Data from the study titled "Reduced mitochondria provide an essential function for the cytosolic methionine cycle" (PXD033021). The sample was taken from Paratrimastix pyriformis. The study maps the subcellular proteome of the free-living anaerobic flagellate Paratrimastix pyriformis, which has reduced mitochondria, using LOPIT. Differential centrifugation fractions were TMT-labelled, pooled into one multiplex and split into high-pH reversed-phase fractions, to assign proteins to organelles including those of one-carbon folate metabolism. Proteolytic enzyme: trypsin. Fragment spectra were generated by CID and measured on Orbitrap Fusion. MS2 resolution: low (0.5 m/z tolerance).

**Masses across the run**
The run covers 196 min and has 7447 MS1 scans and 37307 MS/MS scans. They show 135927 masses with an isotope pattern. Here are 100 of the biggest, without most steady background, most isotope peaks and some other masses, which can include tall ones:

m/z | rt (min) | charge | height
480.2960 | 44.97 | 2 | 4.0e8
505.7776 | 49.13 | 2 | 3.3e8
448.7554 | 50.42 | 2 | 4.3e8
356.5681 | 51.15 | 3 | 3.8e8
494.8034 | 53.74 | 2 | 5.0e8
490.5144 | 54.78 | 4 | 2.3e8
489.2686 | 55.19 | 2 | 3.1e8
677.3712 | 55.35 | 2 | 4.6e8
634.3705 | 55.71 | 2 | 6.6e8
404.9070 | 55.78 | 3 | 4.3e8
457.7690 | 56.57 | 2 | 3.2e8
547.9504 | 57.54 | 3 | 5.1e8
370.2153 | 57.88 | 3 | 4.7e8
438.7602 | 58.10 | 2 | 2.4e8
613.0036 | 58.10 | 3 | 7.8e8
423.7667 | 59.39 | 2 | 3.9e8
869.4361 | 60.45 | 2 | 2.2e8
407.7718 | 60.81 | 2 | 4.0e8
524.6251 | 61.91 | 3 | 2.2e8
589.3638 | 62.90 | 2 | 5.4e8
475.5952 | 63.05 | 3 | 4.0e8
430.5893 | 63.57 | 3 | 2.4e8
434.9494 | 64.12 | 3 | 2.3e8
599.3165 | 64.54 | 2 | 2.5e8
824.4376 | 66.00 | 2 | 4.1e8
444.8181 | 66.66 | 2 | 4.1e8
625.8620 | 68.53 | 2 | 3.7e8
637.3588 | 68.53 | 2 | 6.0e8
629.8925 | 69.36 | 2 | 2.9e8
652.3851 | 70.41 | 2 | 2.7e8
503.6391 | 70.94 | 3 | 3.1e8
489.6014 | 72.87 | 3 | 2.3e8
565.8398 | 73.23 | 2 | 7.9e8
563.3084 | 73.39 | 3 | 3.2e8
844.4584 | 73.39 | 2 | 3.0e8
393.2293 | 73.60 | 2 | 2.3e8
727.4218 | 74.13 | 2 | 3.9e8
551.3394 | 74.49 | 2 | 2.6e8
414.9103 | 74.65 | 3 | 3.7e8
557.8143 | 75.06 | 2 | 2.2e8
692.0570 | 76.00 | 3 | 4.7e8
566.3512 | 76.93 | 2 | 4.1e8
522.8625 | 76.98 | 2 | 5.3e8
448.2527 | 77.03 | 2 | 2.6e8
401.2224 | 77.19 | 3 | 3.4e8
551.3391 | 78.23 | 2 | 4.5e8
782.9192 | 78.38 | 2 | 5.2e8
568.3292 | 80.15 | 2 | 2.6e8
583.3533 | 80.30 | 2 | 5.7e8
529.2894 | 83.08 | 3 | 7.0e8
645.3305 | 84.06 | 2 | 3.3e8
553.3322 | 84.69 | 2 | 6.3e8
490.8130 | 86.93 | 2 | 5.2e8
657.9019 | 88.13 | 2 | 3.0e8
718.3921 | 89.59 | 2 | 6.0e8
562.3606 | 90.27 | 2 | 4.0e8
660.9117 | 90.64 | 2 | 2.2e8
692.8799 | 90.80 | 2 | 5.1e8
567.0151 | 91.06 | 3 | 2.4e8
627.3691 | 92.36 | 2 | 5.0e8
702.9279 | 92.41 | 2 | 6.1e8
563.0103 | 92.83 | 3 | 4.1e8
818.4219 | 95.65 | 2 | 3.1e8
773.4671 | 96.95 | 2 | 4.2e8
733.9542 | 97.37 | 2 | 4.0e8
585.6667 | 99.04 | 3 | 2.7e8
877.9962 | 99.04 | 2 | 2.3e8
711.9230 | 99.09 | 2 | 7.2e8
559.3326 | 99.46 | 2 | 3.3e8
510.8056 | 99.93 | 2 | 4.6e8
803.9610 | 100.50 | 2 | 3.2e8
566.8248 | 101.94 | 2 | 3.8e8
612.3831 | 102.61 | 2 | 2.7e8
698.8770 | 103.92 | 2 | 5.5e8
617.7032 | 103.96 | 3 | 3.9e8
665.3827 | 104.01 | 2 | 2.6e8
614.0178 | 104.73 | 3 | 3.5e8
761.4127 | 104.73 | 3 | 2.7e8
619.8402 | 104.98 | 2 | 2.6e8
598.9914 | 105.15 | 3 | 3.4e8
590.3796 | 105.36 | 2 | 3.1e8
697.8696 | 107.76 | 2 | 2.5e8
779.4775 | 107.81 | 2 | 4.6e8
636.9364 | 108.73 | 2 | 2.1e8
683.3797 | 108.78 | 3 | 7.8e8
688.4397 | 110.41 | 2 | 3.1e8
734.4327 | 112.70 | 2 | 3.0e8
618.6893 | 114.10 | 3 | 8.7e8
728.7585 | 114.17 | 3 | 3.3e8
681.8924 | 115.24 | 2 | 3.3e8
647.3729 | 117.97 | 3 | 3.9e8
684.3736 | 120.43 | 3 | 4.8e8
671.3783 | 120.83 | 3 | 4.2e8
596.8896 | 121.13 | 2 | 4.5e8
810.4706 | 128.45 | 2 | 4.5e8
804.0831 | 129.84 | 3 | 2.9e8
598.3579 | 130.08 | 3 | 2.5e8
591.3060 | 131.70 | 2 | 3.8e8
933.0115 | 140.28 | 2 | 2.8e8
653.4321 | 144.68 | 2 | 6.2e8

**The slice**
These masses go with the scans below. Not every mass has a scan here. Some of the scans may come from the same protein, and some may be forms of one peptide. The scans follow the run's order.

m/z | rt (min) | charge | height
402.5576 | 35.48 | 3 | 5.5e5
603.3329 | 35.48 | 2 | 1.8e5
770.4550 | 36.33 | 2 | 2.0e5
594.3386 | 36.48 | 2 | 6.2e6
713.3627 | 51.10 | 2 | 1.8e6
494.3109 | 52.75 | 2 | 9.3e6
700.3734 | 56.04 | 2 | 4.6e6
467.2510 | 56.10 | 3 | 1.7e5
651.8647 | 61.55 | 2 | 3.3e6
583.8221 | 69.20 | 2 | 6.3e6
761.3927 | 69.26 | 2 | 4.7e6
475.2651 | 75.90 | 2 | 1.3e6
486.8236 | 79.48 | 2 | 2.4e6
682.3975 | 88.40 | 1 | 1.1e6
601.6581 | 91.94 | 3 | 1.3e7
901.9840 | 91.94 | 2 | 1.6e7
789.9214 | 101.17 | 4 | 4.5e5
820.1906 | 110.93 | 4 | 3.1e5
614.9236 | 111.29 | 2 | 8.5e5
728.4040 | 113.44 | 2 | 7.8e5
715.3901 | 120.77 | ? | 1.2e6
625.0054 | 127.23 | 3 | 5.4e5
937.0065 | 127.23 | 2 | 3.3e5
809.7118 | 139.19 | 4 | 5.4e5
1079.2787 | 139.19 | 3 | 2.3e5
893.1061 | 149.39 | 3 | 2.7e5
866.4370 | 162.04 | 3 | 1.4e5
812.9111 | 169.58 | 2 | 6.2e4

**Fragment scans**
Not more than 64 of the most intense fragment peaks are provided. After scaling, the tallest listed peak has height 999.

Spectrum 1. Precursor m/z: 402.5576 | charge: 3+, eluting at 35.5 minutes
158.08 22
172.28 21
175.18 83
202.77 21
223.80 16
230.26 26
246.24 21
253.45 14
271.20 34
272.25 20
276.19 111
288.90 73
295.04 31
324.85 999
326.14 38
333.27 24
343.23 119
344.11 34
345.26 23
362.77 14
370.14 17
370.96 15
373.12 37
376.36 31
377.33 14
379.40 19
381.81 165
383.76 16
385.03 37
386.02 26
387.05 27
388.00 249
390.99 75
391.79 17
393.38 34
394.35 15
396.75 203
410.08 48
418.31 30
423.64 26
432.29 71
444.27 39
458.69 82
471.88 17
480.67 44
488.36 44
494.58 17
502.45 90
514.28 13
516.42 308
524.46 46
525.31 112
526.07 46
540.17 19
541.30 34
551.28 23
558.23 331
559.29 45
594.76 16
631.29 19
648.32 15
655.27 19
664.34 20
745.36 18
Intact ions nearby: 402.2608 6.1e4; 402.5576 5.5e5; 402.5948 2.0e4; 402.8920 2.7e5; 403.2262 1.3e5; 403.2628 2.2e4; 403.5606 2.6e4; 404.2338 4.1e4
Fragment annotation:
175.18	y1
246.24	y2
343.23	y3
444.27	y4
558.23	y5
324.85	b3++
381.81	b4++
432.29	b5++
516.42	b7++
396.75	precursor-H2O+++
559.29	y5 M+1
Assignment: (+229.16)-RFDNTPAR
Probability: 99%
Protein: G-patch domain protein (PAPYR_7847, A0ABQ8UC12)

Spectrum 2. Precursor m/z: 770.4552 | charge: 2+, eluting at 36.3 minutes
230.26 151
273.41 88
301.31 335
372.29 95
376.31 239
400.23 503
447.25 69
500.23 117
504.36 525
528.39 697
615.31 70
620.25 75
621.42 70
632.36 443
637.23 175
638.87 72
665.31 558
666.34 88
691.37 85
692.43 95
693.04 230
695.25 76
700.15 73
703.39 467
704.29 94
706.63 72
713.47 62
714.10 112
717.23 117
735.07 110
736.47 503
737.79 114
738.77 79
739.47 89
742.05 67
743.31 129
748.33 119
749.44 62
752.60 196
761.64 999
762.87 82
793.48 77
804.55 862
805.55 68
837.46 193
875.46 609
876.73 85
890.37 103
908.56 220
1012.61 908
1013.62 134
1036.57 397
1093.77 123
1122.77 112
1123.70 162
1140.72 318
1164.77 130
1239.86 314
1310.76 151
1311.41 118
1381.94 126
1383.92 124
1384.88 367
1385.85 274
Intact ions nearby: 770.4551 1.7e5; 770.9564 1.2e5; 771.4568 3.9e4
Fragment annotation:
376.31	y1
447.25	y2
504.36	y3
632.36	y4
703.39	y5
804.55	y6
875.46	y7
1012.61	y8
1140.72	y9
1239.86	y10
620.25	y10++
301.31	b1
400.23	b2
528.39	b3
665.31	b4
736.47	b5
837.46	b6
908.56	b7
1036.57	b8
1093.77	b9
1164.77	b10
615.31	y4-NH3
1123.70	y9-NH3
372.29	a2
500.23	a3
761.64	precursor-H2O++
666.34	b4 M+1
704.29	y5 M+1
805.55	y6 M+1
1013.62	y8 M+1
Assignment: (+229.16)-AVQHATAQGAK(+229.16)
Probability: 99%
Protein: Phosphoglycerate kinase (PGK, A0SNX2)

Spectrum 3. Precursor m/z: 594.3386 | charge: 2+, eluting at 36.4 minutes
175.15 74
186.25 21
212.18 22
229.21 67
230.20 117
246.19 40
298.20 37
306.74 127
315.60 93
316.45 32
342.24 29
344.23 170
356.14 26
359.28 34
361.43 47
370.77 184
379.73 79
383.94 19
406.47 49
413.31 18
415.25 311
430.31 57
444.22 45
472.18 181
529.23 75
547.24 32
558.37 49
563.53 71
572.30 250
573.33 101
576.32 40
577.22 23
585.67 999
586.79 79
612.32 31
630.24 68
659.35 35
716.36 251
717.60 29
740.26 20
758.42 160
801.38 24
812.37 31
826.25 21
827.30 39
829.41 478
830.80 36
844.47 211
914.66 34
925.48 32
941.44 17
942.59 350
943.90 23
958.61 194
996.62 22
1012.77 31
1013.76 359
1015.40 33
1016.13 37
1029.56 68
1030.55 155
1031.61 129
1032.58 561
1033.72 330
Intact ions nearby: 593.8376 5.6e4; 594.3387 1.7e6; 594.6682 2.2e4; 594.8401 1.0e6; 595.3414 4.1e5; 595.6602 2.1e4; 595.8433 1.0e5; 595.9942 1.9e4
Fragment annotation:
175.15	y1
246.19	y2
359.28	y3
430.31	y4
558.37	y5
659.35	y6
716.36	y7
844.47	y8
344.23	b1
472.18	b2
529.23	b3
630.24	b4
758.42	b5
829.41	b6
942.59	b7
1013.76	b8
229.21	y2-NH3
342.24	y3-NH3
413.31	y4-NH3
612.32	b4-H2O
812.37	b6-NH3
925.48	b7-NH3
996.62	b8-NH3
444.22	a2
585.67	precursor-H2O++
Assignment: (+229.16)-NQGTQAIAR
Probability: 99%
Protein: Phosphoglycerate kinase (PGK, A0SNX2)

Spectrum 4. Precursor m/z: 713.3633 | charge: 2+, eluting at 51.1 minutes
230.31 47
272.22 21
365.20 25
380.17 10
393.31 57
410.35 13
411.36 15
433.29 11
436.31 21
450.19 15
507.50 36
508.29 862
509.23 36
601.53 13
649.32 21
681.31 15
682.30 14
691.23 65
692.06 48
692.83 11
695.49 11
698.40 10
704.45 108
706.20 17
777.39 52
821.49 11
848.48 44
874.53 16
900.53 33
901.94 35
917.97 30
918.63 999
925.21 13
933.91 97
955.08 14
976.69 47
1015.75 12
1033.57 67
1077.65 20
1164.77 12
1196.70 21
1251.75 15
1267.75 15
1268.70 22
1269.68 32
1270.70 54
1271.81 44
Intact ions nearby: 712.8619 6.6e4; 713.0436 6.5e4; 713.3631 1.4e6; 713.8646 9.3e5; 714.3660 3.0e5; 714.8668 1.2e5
Fragment annotation:
649.32	y6
918.63	y9
1033.57	y10
393.31	b1
508.29	b2
777.39	b5
848.48	b6
976.69	b7
1077.65	b8
900.53	y9-H2O
365.20	a1
704.45	precursor-H2O++
509.23	b2 M+1
Assignment: (+229.16)-YDPTAAQTSSR
Probability: 99%
Protein: G-patch domain protein (PAPYR_7847, A0ABQ8UC12)

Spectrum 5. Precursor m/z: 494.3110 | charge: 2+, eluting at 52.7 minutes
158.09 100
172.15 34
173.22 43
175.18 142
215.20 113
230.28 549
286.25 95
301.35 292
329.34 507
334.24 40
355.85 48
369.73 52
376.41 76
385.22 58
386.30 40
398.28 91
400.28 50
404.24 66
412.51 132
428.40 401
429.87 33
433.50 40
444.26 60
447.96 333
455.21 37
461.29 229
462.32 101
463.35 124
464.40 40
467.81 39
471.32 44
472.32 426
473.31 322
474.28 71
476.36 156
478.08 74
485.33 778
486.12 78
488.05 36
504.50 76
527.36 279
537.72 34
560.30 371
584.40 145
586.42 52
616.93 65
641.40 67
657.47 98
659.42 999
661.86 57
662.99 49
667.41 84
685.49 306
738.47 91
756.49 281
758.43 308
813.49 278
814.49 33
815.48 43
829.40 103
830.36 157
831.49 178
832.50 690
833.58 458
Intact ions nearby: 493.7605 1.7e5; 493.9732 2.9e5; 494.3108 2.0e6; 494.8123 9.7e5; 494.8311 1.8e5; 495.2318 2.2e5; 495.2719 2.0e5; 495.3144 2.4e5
Fragment annotation:
175.18	y1
404.24	y4
461.29	y5
560.30	y6
659.42	y7
329.34	b1
428.40	b2
527.36	b3
584.40	b4
685.49	b5
756.49	b6
813.49	b7
158.09	y1-NH3
215.20	y2-NH3
286.25	y3-NH3
444.26	y5-NH3
641.40	y7-H2O
667.41	b5-H2O
738.47	b6-H2O
301.35	a1
400.28	a2
657.47	a5
485.33	precursor-H2O++
814.49	b7 M+1
Assignment: (+229.16)-VVVGTAGR
Probability: 98%
Protein: Mitotic checkpoint protein BUB3.1 (PAPYR_1510, A0ABQ8UUT2)

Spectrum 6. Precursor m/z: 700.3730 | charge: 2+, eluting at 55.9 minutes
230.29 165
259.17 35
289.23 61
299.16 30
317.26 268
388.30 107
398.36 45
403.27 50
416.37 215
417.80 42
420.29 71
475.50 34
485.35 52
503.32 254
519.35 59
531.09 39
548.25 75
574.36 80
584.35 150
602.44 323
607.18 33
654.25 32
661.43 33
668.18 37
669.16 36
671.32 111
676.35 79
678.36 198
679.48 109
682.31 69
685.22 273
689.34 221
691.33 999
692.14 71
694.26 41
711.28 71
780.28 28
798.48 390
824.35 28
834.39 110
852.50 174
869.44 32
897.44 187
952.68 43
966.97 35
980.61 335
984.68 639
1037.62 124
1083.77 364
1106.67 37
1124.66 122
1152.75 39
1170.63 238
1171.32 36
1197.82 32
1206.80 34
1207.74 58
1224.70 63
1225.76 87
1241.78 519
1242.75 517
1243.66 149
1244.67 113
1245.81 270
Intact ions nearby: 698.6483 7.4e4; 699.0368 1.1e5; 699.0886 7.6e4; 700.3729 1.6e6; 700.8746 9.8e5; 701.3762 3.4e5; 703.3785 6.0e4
Fragment annotation:
420.29	y4
548.25	y5
798.48	y7
897.44	y8
984.68	y9
1083.77	y10
317.26	b1
416.37	b2
503.32	b3
602.44	b4
689.34	b5
852.50	b6
980.61	b7
1037.62	b8
1124.66	b9
1225.76	b10
259.17	y2-NH3
403.27	y4-NH3
398.36	b2-H2O
485.35	b3-H2O
584.35	b4-H2O
1106.67	b9-H2O
1207.74	b10-H2O
289.23	a1
388.30	a2
475.50	a3
574.36	a4
661.43	a5
952.68	a7
691.33	precursor-H2O++
Assignment: (+229.16)-SVSVSYQGSTR
Probability: 99%
Protein: Uncharacterized protein (PAPYR_6058, A0ABQ8ULM9)

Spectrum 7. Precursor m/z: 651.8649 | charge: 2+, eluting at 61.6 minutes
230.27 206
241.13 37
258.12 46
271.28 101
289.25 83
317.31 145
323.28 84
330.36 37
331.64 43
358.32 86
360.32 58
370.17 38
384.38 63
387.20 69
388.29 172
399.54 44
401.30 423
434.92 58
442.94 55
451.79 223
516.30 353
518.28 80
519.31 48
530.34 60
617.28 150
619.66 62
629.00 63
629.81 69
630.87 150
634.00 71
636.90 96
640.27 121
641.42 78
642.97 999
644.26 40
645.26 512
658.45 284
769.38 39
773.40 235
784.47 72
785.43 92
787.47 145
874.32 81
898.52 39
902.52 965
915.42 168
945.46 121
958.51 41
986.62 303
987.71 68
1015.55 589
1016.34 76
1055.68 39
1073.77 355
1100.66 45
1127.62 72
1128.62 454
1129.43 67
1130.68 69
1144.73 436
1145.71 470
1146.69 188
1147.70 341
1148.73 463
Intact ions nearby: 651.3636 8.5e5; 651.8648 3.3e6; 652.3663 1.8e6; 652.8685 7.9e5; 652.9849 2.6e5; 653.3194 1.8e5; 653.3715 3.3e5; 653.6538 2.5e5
Fragment annotation:
401.30	y3
530.34	y4
658.45	y5
787.47	y6
915.42	y7
986.62	y8
317.31	b1
388.29	b2
516.30	b3
645.26	b4
773.40	b5
902.52	b6
1015.55	b7
1128.62	b8
271.28	y2-NH3
384.38	y3-NH3
769.38	y6-H2O
898.52	y7-NH3
370.17	b2-H2O
289.25	a1
360.32	a2
1100.66	a8
642.97	precursor-H2O++
987.71	y8 M+1
1129.43	b8 M+1
Assignment: (+229.16)-SAQEQELLR
Probability: 99%
Protein: Uncharacterized protein (PAPYR_5404, A0ABQ8UKC6)

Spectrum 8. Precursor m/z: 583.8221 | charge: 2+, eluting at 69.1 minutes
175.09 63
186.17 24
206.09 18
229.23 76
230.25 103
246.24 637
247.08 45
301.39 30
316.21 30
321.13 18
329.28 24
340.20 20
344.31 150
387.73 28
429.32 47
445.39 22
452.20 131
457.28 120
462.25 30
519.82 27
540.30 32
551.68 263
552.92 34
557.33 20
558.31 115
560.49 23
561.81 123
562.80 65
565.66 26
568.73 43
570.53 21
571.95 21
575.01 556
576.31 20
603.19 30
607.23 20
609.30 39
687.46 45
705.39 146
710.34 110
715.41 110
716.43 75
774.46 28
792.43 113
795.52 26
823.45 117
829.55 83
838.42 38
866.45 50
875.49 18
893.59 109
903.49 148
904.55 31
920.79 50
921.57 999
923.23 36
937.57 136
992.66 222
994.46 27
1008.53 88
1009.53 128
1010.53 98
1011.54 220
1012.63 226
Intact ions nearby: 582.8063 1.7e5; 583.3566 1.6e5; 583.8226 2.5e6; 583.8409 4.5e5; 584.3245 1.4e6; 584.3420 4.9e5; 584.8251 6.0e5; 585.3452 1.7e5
Fragment annotation:
175.09	y1
246.24	y2
462.25	y4
609.30	y5
710.34	y6
823.45	y7
344.31	b1
457.28	b2
558.31	b3
705.39	b4
792.43	b5
921.57	b6
992.66	b7
229.23	y2-NH3
540.30	b3-H2O
687.46	b4-H2O
774.46	b5-H2O
903.49	b6-H2O
316.21	a1
429.32	a2
575.01	precursor-H2O++
Assignment: (+229.16)-NLTFSEAR
Probability: 99%
Protein: Flap endonuclease 1 (PAPYR_312, A0ABQ8UVE1)

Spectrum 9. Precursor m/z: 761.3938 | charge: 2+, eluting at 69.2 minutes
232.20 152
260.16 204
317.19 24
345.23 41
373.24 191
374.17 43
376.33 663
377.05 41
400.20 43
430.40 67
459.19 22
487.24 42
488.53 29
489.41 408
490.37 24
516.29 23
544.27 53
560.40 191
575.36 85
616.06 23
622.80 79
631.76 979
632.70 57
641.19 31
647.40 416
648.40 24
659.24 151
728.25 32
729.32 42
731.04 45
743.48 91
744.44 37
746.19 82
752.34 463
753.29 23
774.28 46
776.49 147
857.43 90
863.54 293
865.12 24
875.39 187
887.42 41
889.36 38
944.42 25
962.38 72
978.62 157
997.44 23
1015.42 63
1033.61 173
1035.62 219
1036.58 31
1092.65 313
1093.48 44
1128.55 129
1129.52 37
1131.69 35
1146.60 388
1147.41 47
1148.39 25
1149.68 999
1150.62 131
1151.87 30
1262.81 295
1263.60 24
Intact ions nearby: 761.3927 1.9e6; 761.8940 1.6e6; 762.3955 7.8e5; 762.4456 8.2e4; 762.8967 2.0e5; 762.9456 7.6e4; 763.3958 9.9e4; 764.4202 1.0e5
Fragment annotation:
376.33	y1
489.41	y2
560.40	y3
647.40	y4
776.49	y5
863.54	y6
978.62	y7
1035.62	y8
1092.65	y9
1149.68	y10
575.36	y10++
1262.81	y11
631.76	y11++
260.16	b2
373.24	b3
430.40	b4
487.24	b5
544.27	b6
659.24	b7
875.39	b9
962.38	b10
1033.61	b11
1146.60	b12
1131.69	y10-H2O
857.43	b9-H2O
944.42	b10-H2O
1015.42	b11-H2O
1128.55	b12-H2O
232.20	a2
345.23	a3
516.29	a6
752.34	precursor-H2O++
374.17	b3 M+1
490.37	y2 M+1
648.40	y4 M+1
1036.58	y8 M+1
1093.48	y9 M+1
1129.52	b12-H2O M+1
1147.41	b12 M+1
1150.62	y10 M+1
Assignment: C(+57.02)VIGGGDSESAIK(+229.16)
Probability: 99%
Protein: Phosphoglycerate kinase (PGK, A0SNX2)

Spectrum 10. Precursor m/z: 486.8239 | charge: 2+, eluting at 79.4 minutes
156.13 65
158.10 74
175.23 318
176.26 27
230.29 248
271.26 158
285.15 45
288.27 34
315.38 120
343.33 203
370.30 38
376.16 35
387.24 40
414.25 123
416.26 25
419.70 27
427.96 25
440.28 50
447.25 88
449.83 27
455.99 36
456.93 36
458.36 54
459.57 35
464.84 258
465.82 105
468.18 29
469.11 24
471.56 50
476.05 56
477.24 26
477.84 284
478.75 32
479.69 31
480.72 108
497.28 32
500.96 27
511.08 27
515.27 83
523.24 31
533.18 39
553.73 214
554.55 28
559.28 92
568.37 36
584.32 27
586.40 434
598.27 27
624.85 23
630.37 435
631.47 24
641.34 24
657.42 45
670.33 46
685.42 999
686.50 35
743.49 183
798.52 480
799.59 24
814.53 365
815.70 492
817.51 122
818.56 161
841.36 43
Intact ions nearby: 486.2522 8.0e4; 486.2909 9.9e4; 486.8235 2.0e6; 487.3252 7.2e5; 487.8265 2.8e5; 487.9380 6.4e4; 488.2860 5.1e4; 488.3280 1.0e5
Fragment annotation:
175.23	y1
288.27	y2
387.24	y3
458.36	y4
559.28	y5
630.37	y6
343.33	b1
414.25	b2
515.27	b3
586.40	b4
685.42	b5
798.52	b6
158.10	y1-NH3
370.30	y3-NH3
440.28	y4-H2O
497.28	b3-H2O
568.37	b4-H2O
657.42	a5
271.26	y5-H2O++ or y2-NH3
477.84	precursor-H2O++
631.47	y6 M+1
686.50	b5 M+1
799.59	b6 M+1
Assignment: (+229.16)-LATAVLR
Probability: 99%
Protein: GntP family permease (PAPYR_10016, A0ABQ8U6Y8)

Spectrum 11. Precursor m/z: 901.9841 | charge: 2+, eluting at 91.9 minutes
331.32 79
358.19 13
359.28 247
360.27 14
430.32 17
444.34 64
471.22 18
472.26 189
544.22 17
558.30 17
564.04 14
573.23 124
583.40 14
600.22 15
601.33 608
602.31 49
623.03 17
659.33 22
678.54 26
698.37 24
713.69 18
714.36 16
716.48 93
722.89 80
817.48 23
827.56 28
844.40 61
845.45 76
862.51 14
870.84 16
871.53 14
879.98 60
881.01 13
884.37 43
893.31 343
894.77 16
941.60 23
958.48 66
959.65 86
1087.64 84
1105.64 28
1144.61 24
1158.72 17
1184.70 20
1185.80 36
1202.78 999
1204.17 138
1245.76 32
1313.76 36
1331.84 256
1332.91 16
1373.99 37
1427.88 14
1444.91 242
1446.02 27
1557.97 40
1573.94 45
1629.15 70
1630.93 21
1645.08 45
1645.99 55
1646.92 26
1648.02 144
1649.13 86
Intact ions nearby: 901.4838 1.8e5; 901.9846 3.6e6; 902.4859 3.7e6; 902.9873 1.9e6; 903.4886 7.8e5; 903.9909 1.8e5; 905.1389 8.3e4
Compared with scan 3, the neutral mass is about 615.29 Da heavier. Shared peaks include that scan's y4, y6, y7 and y8. Moved by the same mass: that scan's b1 to 959.65 (b6 here), b2 to 1087.64 (b7 here), b3 to 1144.61 (b8 here), b4 to 1245.76 (b9 here), b5 to 1373.99 (b10 here).
Fragment annotation:
430.32	y4
659.33	y6
716.48	y7
844.40	y8
958.48	y9
1105.64	y10
1202.78	y11
1331.84	y12
722.89	y13++
472.26	b2
601.33	b3
845.45	b5
959.65	b6
1087.64	b7
1144.61	b8
1245.76	b9
1373.99	b10
1557.97	b12
1629.15	b13
1184.70	y11-H2O
1185.80	y11-NH3
1313.76	y12-H2O
331.32	a1
444.34	a2
573.23	a3
817.48	a5
359.28	y3 or b1
1444.91	y13 or b11
893.31	precursor-H2O++
602.31	b3 M+1
1332.91	y12 M+1
Assignment: (+229.16)-EIEPFNQGTQAIAR
Probability: 99%
Protein: Phosphoglycerate kinase (PGK, A0SNX2)

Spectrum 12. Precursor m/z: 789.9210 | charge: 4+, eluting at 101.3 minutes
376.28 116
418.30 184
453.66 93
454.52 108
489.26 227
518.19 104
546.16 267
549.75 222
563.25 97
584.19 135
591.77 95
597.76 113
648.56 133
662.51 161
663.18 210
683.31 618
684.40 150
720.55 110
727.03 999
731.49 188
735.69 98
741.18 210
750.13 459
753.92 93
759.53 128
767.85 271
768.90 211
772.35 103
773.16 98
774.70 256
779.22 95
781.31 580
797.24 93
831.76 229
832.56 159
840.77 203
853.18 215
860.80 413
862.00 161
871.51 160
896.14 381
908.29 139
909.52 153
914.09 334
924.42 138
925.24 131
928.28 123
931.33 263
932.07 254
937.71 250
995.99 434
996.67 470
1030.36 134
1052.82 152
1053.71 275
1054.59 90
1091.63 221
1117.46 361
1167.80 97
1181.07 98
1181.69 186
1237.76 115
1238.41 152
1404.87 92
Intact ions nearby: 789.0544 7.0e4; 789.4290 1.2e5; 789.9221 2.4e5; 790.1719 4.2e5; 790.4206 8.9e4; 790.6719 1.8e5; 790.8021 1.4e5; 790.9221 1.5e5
Fragment annotation:
418.30	y4
546.16	y5
683.31	y6
924.42	y8
853.18	y16++
1030.36	y19++
549.75	b7++
727.03	b10++
860.80	b13++
896.14	b14++
931.33	b15++
995.99	b16++
1052.82	b17++
1117.46	b18++
1181.07	b19++
1237.76	b20++
914.09	b22+++
937.71	b23+++
684.40	y6 M+1
Assignment: (+229.16)-ELNRDQLPEQPLGAAELEQLHQATAR
Probability: 99%
Protein: G-patch domain protein (PAPYR_7847, A0ABQ8UC12)

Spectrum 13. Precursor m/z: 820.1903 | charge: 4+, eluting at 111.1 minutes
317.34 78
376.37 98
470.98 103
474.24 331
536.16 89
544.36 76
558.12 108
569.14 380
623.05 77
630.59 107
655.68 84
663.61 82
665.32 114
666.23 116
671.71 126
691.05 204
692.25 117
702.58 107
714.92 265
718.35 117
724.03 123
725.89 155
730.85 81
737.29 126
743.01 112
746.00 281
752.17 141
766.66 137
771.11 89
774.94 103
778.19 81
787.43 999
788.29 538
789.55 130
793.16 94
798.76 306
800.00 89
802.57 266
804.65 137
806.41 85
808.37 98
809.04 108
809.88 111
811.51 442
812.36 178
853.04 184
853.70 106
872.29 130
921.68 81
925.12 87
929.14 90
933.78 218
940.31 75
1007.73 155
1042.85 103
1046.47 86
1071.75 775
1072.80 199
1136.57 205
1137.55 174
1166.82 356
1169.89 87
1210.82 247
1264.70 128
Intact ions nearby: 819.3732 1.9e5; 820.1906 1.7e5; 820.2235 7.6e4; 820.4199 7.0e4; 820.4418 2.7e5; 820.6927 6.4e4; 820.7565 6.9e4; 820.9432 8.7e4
Fragment annotation:
376.37	y1
536.16	y2
665.32	y3
940.31	y5
470.98	y5++
1136.57	y7
569.14	y7++
1264.70	y9
804.65	y12++
853.04	y13++
1166.82	y19++
787.43	b3
1046.47	b6
752.17	b10++
1007.73	b15++
1071.75	b17++
1169.89	b19++
925.12	b14-H2O++
788.29	b3 M+1
1137.55	y7 M+1
Assignment: (+229.16)-K(+229.16)AESATPETEAPPVFGAPVQFEC(+57.02)K(+229.16)
Probability: 99%
Protein: Serine/threonine-protein kinase pakC (PAPYR_10077, A0ABQ8UAK5)

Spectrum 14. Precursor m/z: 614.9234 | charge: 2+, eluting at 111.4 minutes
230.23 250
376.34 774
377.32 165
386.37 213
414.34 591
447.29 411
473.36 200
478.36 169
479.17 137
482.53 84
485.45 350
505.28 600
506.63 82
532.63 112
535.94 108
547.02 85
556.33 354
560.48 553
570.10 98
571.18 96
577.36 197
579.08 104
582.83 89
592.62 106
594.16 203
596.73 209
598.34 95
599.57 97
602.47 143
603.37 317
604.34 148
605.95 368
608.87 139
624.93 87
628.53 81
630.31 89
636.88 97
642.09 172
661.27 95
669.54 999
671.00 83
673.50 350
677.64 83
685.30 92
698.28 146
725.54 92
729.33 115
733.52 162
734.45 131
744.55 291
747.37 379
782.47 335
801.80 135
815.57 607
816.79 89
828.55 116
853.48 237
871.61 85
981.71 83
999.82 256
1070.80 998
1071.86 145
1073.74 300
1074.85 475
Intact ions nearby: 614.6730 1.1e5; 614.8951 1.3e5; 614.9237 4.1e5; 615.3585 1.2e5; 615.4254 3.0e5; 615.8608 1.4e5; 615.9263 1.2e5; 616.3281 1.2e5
Fragment annotation: no assignments
Assignment: unassigned

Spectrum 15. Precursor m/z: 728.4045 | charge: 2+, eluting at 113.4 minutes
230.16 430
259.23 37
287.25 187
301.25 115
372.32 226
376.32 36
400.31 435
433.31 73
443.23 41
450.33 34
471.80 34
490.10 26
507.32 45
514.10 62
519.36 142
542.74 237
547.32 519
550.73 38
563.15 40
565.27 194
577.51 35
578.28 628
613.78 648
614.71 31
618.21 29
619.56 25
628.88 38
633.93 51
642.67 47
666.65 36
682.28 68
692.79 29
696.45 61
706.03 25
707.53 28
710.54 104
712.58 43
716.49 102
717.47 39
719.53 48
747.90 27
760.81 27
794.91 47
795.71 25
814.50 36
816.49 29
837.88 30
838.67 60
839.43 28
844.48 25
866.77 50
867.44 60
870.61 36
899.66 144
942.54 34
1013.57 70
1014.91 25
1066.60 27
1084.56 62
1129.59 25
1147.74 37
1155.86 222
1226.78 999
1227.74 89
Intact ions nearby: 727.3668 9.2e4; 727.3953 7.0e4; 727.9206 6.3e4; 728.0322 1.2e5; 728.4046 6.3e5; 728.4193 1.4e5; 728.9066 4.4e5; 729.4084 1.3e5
Fragment annotation:
230.16	y2
301.25	y3
372.32	y4
443.23	y5
899.66	y11
814.50	b6
942.54	b8
1013.57	b9
1084.56	b10
1155.86	b11
1226.78	b12
696.45	y9-NH3
1066.60	b10-H2O
1227.74	b12 M+1
Assignment: (+229.16)-LLTDAAGAAAAAPN
Probability: 99%
Protein: G-patch domain protein (PAPYR_7847, A0ABQ8UC12)

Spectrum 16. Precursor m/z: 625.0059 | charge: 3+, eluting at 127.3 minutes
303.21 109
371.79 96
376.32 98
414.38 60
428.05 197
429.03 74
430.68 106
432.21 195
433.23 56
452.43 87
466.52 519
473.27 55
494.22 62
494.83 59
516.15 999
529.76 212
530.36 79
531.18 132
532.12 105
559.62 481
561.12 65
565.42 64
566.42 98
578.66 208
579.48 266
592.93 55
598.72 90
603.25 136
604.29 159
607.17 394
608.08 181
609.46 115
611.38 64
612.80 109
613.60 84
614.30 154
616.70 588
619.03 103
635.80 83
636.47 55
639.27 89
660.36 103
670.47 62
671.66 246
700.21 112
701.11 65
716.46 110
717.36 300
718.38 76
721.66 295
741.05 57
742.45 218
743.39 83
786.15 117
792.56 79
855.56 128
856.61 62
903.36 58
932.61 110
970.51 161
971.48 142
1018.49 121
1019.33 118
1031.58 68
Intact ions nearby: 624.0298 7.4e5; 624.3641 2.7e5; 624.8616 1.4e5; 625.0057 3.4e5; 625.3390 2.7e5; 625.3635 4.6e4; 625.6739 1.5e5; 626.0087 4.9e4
Fragment annotation:
303.21	y2
432.21	y3
531.18	y4
660.36	y5
717.36	y6
903.36	y7
452.43	y7++
1018.49	y8
566.42	y9++
742.45	b5
855.56	b6
970.51	b7
607.17	b9++
721.66	b11++
786.15	b12++
611.38	b4-H2O
473.27	a3
619.03	precursor-H2O+++
433.23	y3 M+1
718.38	y6 M+1
743.39	b5 M+1
856.61	b6 M+1
Assignment: (+229.16)-AVTQLIDWGEVEQR
Probability: 99%
Protein: superoxide dismutase (PAPYR_9080, A0ABQ8UBS5)

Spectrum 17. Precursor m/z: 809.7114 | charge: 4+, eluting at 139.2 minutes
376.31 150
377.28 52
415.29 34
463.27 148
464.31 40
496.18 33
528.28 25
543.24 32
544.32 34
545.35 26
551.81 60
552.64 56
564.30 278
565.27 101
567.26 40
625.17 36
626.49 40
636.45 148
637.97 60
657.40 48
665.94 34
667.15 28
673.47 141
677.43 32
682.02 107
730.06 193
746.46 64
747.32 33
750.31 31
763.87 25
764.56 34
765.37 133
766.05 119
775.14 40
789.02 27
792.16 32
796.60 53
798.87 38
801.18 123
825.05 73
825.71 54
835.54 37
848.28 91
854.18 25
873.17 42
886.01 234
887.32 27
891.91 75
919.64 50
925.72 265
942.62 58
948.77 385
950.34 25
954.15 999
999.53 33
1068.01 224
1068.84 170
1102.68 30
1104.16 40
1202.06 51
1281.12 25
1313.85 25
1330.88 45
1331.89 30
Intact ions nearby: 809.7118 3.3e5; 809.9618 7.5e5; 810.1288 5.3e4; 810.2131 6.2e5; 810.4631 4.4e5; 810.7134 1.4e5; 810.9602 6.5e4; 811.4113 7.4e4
Fragment annotation:
376.31	y1
463.27	y2
564.30	y3
677.43	y4
764.56	y5
835.54	y6
948.77	y7
1330.88	y11
873.17	y13++
682.02	b12++
766.05	b14-H2O++
1068.01	y16++ or b17++
377.28	y1 M+1
464.31	y2 M+1
565.27	y3 M+1
1331.89	y11 M+1
Assignment: (+229.16)-ISTGGGASLEFLEGK(+229.16)PMPGIASLTSK(+229.16)
Probability: 90%
Protein: Phosphoglycerate kinase (PGK, A0SNX2)

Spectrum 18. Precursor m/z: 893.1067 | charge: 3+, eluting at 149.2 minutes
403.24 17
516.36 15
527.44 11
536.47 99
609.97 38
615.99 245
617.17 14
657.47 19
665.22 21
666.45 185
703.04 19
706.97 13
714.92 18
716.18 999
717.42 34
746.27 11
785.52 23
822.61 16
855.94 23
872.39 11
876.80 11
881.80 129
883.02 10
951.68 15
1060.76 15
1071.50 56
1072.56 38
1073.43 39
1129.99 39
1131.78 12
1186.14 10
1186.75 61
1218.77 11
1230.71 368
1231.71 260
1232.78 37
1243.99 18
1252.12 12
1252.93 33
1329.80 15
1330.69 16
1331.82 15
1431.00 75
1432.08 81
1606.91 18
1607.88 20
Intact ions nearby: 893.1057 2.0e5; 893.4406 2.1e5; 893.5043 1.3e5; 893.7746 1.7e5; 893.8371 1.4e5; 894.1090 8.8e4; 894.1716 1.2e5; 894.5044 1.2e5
Fragment annotation:
1071.50	y10
536.47	y10++
1186.75	y11
785.52	b5
1072.56	y10 M+1
Assignment: (+229.16)-LSELISGMAC(+57.02)LSDPPTDSDQGVR
Probability: 90%
Protein: Uncharacterized protein (PAPYR_4777, A0ABQ8UPI6)

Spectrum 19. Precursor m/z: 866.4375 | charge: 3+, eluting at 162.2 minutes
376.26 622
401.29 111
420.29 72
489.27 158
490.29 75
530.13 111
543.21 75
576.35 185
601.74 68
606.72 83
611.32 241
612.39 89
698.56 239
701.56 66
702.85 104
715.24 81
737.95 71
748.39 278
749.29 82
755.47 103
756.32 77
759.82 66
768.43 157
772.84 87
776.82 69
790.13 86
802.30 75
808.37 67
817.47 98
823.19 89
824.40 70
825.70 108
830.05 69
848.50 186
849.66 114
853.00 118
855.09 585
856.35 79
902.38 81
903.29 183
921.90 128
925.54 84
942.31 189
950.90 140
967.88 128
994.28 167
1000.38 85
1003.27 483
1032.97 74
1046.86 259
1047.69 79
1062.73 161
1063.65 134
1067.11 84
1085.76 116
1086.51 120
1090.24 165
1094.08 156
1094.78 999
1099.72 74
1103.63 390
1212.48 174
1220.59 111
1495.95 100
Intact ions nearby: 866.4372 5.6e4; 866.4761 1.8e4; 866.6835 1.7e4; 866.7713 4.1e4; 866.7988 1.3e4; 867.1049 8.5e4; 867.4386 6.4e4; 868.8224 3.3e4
Fragment annotation:
401.29	y3
611.32	y5
698.56	y6
755.47	y7
1062.73	y9
701.56	b4
1220.59	b9
768.43	b12++
848.50	b13++
921.90	b14++
950.90	b15++
994.28	b16++
1212.48	b20++
1090.24	b18-H2O++
612.39	y5 M+1
1063.65	y9 M+1
Assignment: (+229.16)-IWATGSEDMDSLC(+57.02)FGSPILLR
Probability: 90%
Protein: Flap endonuclease 1 (PAPYR_312, A0ABQ8UVE1)

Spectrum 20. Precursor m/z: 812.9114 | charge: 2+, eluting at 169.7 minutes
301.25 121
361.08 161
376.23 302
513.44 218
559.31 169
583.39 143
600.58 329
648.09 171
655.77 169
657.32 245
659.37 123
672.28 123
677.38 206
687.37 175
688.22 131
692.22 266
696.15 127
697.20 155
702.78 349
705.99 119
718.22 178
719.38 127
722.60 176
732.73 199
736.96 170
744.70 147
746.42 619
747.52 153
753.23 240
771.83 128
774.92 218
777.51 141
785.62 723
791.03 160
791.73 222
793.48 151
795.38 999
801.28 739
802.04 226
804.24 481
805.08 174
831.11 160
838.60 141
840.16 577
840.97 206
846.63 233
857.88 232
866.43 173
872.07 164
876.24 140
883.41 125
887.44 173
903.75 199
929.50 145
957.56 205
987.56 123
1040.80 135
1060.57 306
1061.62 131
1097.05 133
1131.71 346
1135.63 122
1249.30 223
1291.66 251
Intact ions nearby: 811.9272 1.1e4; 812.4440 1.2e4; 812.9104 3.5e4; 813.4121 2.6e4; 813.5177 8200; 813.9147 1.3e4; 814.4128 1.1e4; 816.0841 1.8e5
Fragment annotation:
696.15	y6
753.23	y7
840.16	y8
559.31	b3
672.28	b4
785.62	b5
929.50	b7
1060.57	b8
1131.71	b9
1291.66	b10
804.24	precursor-H2O++
840.97	y8 M+1
1061.62	b8 M+1
Assignment: (+229.16)-LSELISGMAC(+57.02)LSD
Probability: 99%
Protein: Uncharacterized protein (PAPYR_4777, A0ABQ8UPI6)

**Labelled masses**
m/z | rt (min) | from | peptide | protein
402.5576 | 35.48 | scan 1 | (+229.16)-RFDNTPAR | G-patch domain protein (A0ABQ8UC12)
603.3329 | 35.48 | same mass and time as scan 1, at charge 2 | (+229.16)-RFDNTPAR | G-patch domain protein (A0ABQ8UC12)
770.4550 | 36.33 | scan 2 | (+229.16)-AVQHATAQGAK(+229.16) | PGK
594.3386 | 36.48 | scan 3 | (+229.16)-NQGTQAIAR | PGK
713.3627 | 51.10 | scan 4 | (+229.16)-YDPTAAQTSSR | G-patch domain protein (A0ABQ8UC12)
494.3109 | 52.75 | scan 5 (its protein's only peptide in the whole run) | (+229.16)-VVVGTAGR | Mitotic checkpoint protein BUB3.1 (A0ABQ8UUT2) (rests on one peptide)
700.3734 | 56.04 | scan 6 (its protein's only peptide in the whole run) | (+229.16)-SVSVSYQGSTR | Uncharacterized protein (A0ABQ8ULM9) (rests on one peptide)
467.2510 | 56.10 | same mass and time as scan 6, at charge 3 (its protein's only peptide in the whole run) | (+229.16)-SVSVSYQGSTR | Uncharacterized protein (A0ABQ8ULM9) (rests on one peptide)
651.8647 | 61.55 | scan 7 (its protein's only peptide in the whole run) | (+229.16)-SAQEQELLR | Uncharacterized protein (A0ABQ8UKC6) (rests on one peptide)
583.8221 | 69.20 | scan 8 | (+229.16)-NLTFSEAR | Flap endonuclease 1 (A0ABQ8UVE1)
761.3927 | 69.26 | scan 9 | C(+57.02)VIGGGDSESAIK(+229.16) | PGK
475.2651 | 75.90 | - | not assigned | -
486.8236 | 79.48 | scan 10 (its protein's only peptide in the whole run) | (+229.16)-LATAVLR | GntP family permease (A0ABQ8U6Y8) (rests on one peptide)
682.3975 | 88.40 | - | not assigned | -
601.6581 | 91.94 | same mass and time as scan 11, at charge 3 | (+229.16)-EIEPFNQGTQAIAR | PGK
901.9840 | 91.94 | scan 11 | (+229.16)-EIEPFNQGTQAIAR | PGK
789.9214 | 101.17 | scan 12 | (+229.16)-ELNRDQLPEQPLGAAELEQLHQATAR | G-patch domain protein (A0ABQ8UC12)
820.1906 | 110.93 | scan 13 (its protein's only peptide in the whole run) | (+229.16)-K(+229.16)AESATPETEAPPVFGAPVQFEC(+57.02)K(+229.16) | Serine/threonine-protein kinase pakC (A0ABQ8UAK5) (rests on one peptide)
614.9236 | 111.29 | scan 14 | not assigned | -
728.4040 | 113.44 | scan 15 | (+229.16)-LLTDAAGAAAAAPN | G-patch domain protein (A0ABQ8UC12)
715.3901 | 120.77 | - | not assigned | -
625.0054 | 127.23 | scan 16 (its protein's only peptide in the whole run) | (+229.16)-AVTQLIDWGEVEQR | superoxide dismutase (A0ABQ8UBS5) (rests on one peptide)
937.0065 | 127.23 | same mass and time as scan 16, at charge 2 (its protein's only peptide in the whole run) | (+229.16)-AVTQLIDWGEVEQR | superoxide dismutase (A0ABQ8UBS5) (rests on one peptide)
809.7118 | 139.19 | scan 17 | (+229.16)-ISTGGGASLEFLEGK(+229.16)PMPGIASLTSK(+229.16) | PGK
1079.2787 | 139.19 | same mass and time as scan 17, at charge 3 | (+229.16)-ISTGGGASLEFLEGK(+229.16)PMPGIASLTSK(+229.16) | PGK
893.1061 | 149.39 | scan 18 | (+229.16)-LSELISGMAC(+57.02)LSDPPTDSDQGVR | Uncharacterized protein (A0ABQ8UPI6)
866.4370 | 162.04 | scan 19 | (+229.16)-IWATGSEDMDSLC(+57.02)FGSPILLR | Flap endonuclease 1 (A0ABQ8UVE1)
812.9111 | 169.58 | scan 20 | (+229.16)-LSELISGMAC(+57.02)LSD | Uncharacterized protein (A0ABQ8UPI6)

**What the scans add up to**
- Scans 1, 4, 12 and 15: 4 peptides of G-patch domain protein (PAPYR_7847, A0ABQ8UC12). These scans cover residues 1406-1413, 1648-1673, 1825-1835 and 2005-2018 of its 2407 residues.
- Scans 2, 3, 9, 11 and 17: 5 peptides of Phosphoglycerate kinase (PGK, A0SNX2). These scans cover residues 327-364 and 374-399 of its 401 residues.
- Scans 8 and 19: 2 peptides of Flap endonuclease 1 (PAPYR_312, A0ABQ8UVE1). These scans cover residues 172-200 of its 416 residues.
- Scans 18 and 20: 2 peptides of Uncharacterized protein (PAPYR_4777, A0ABQ8UPI6). These scans cover residues 401-423 of its 916 residues.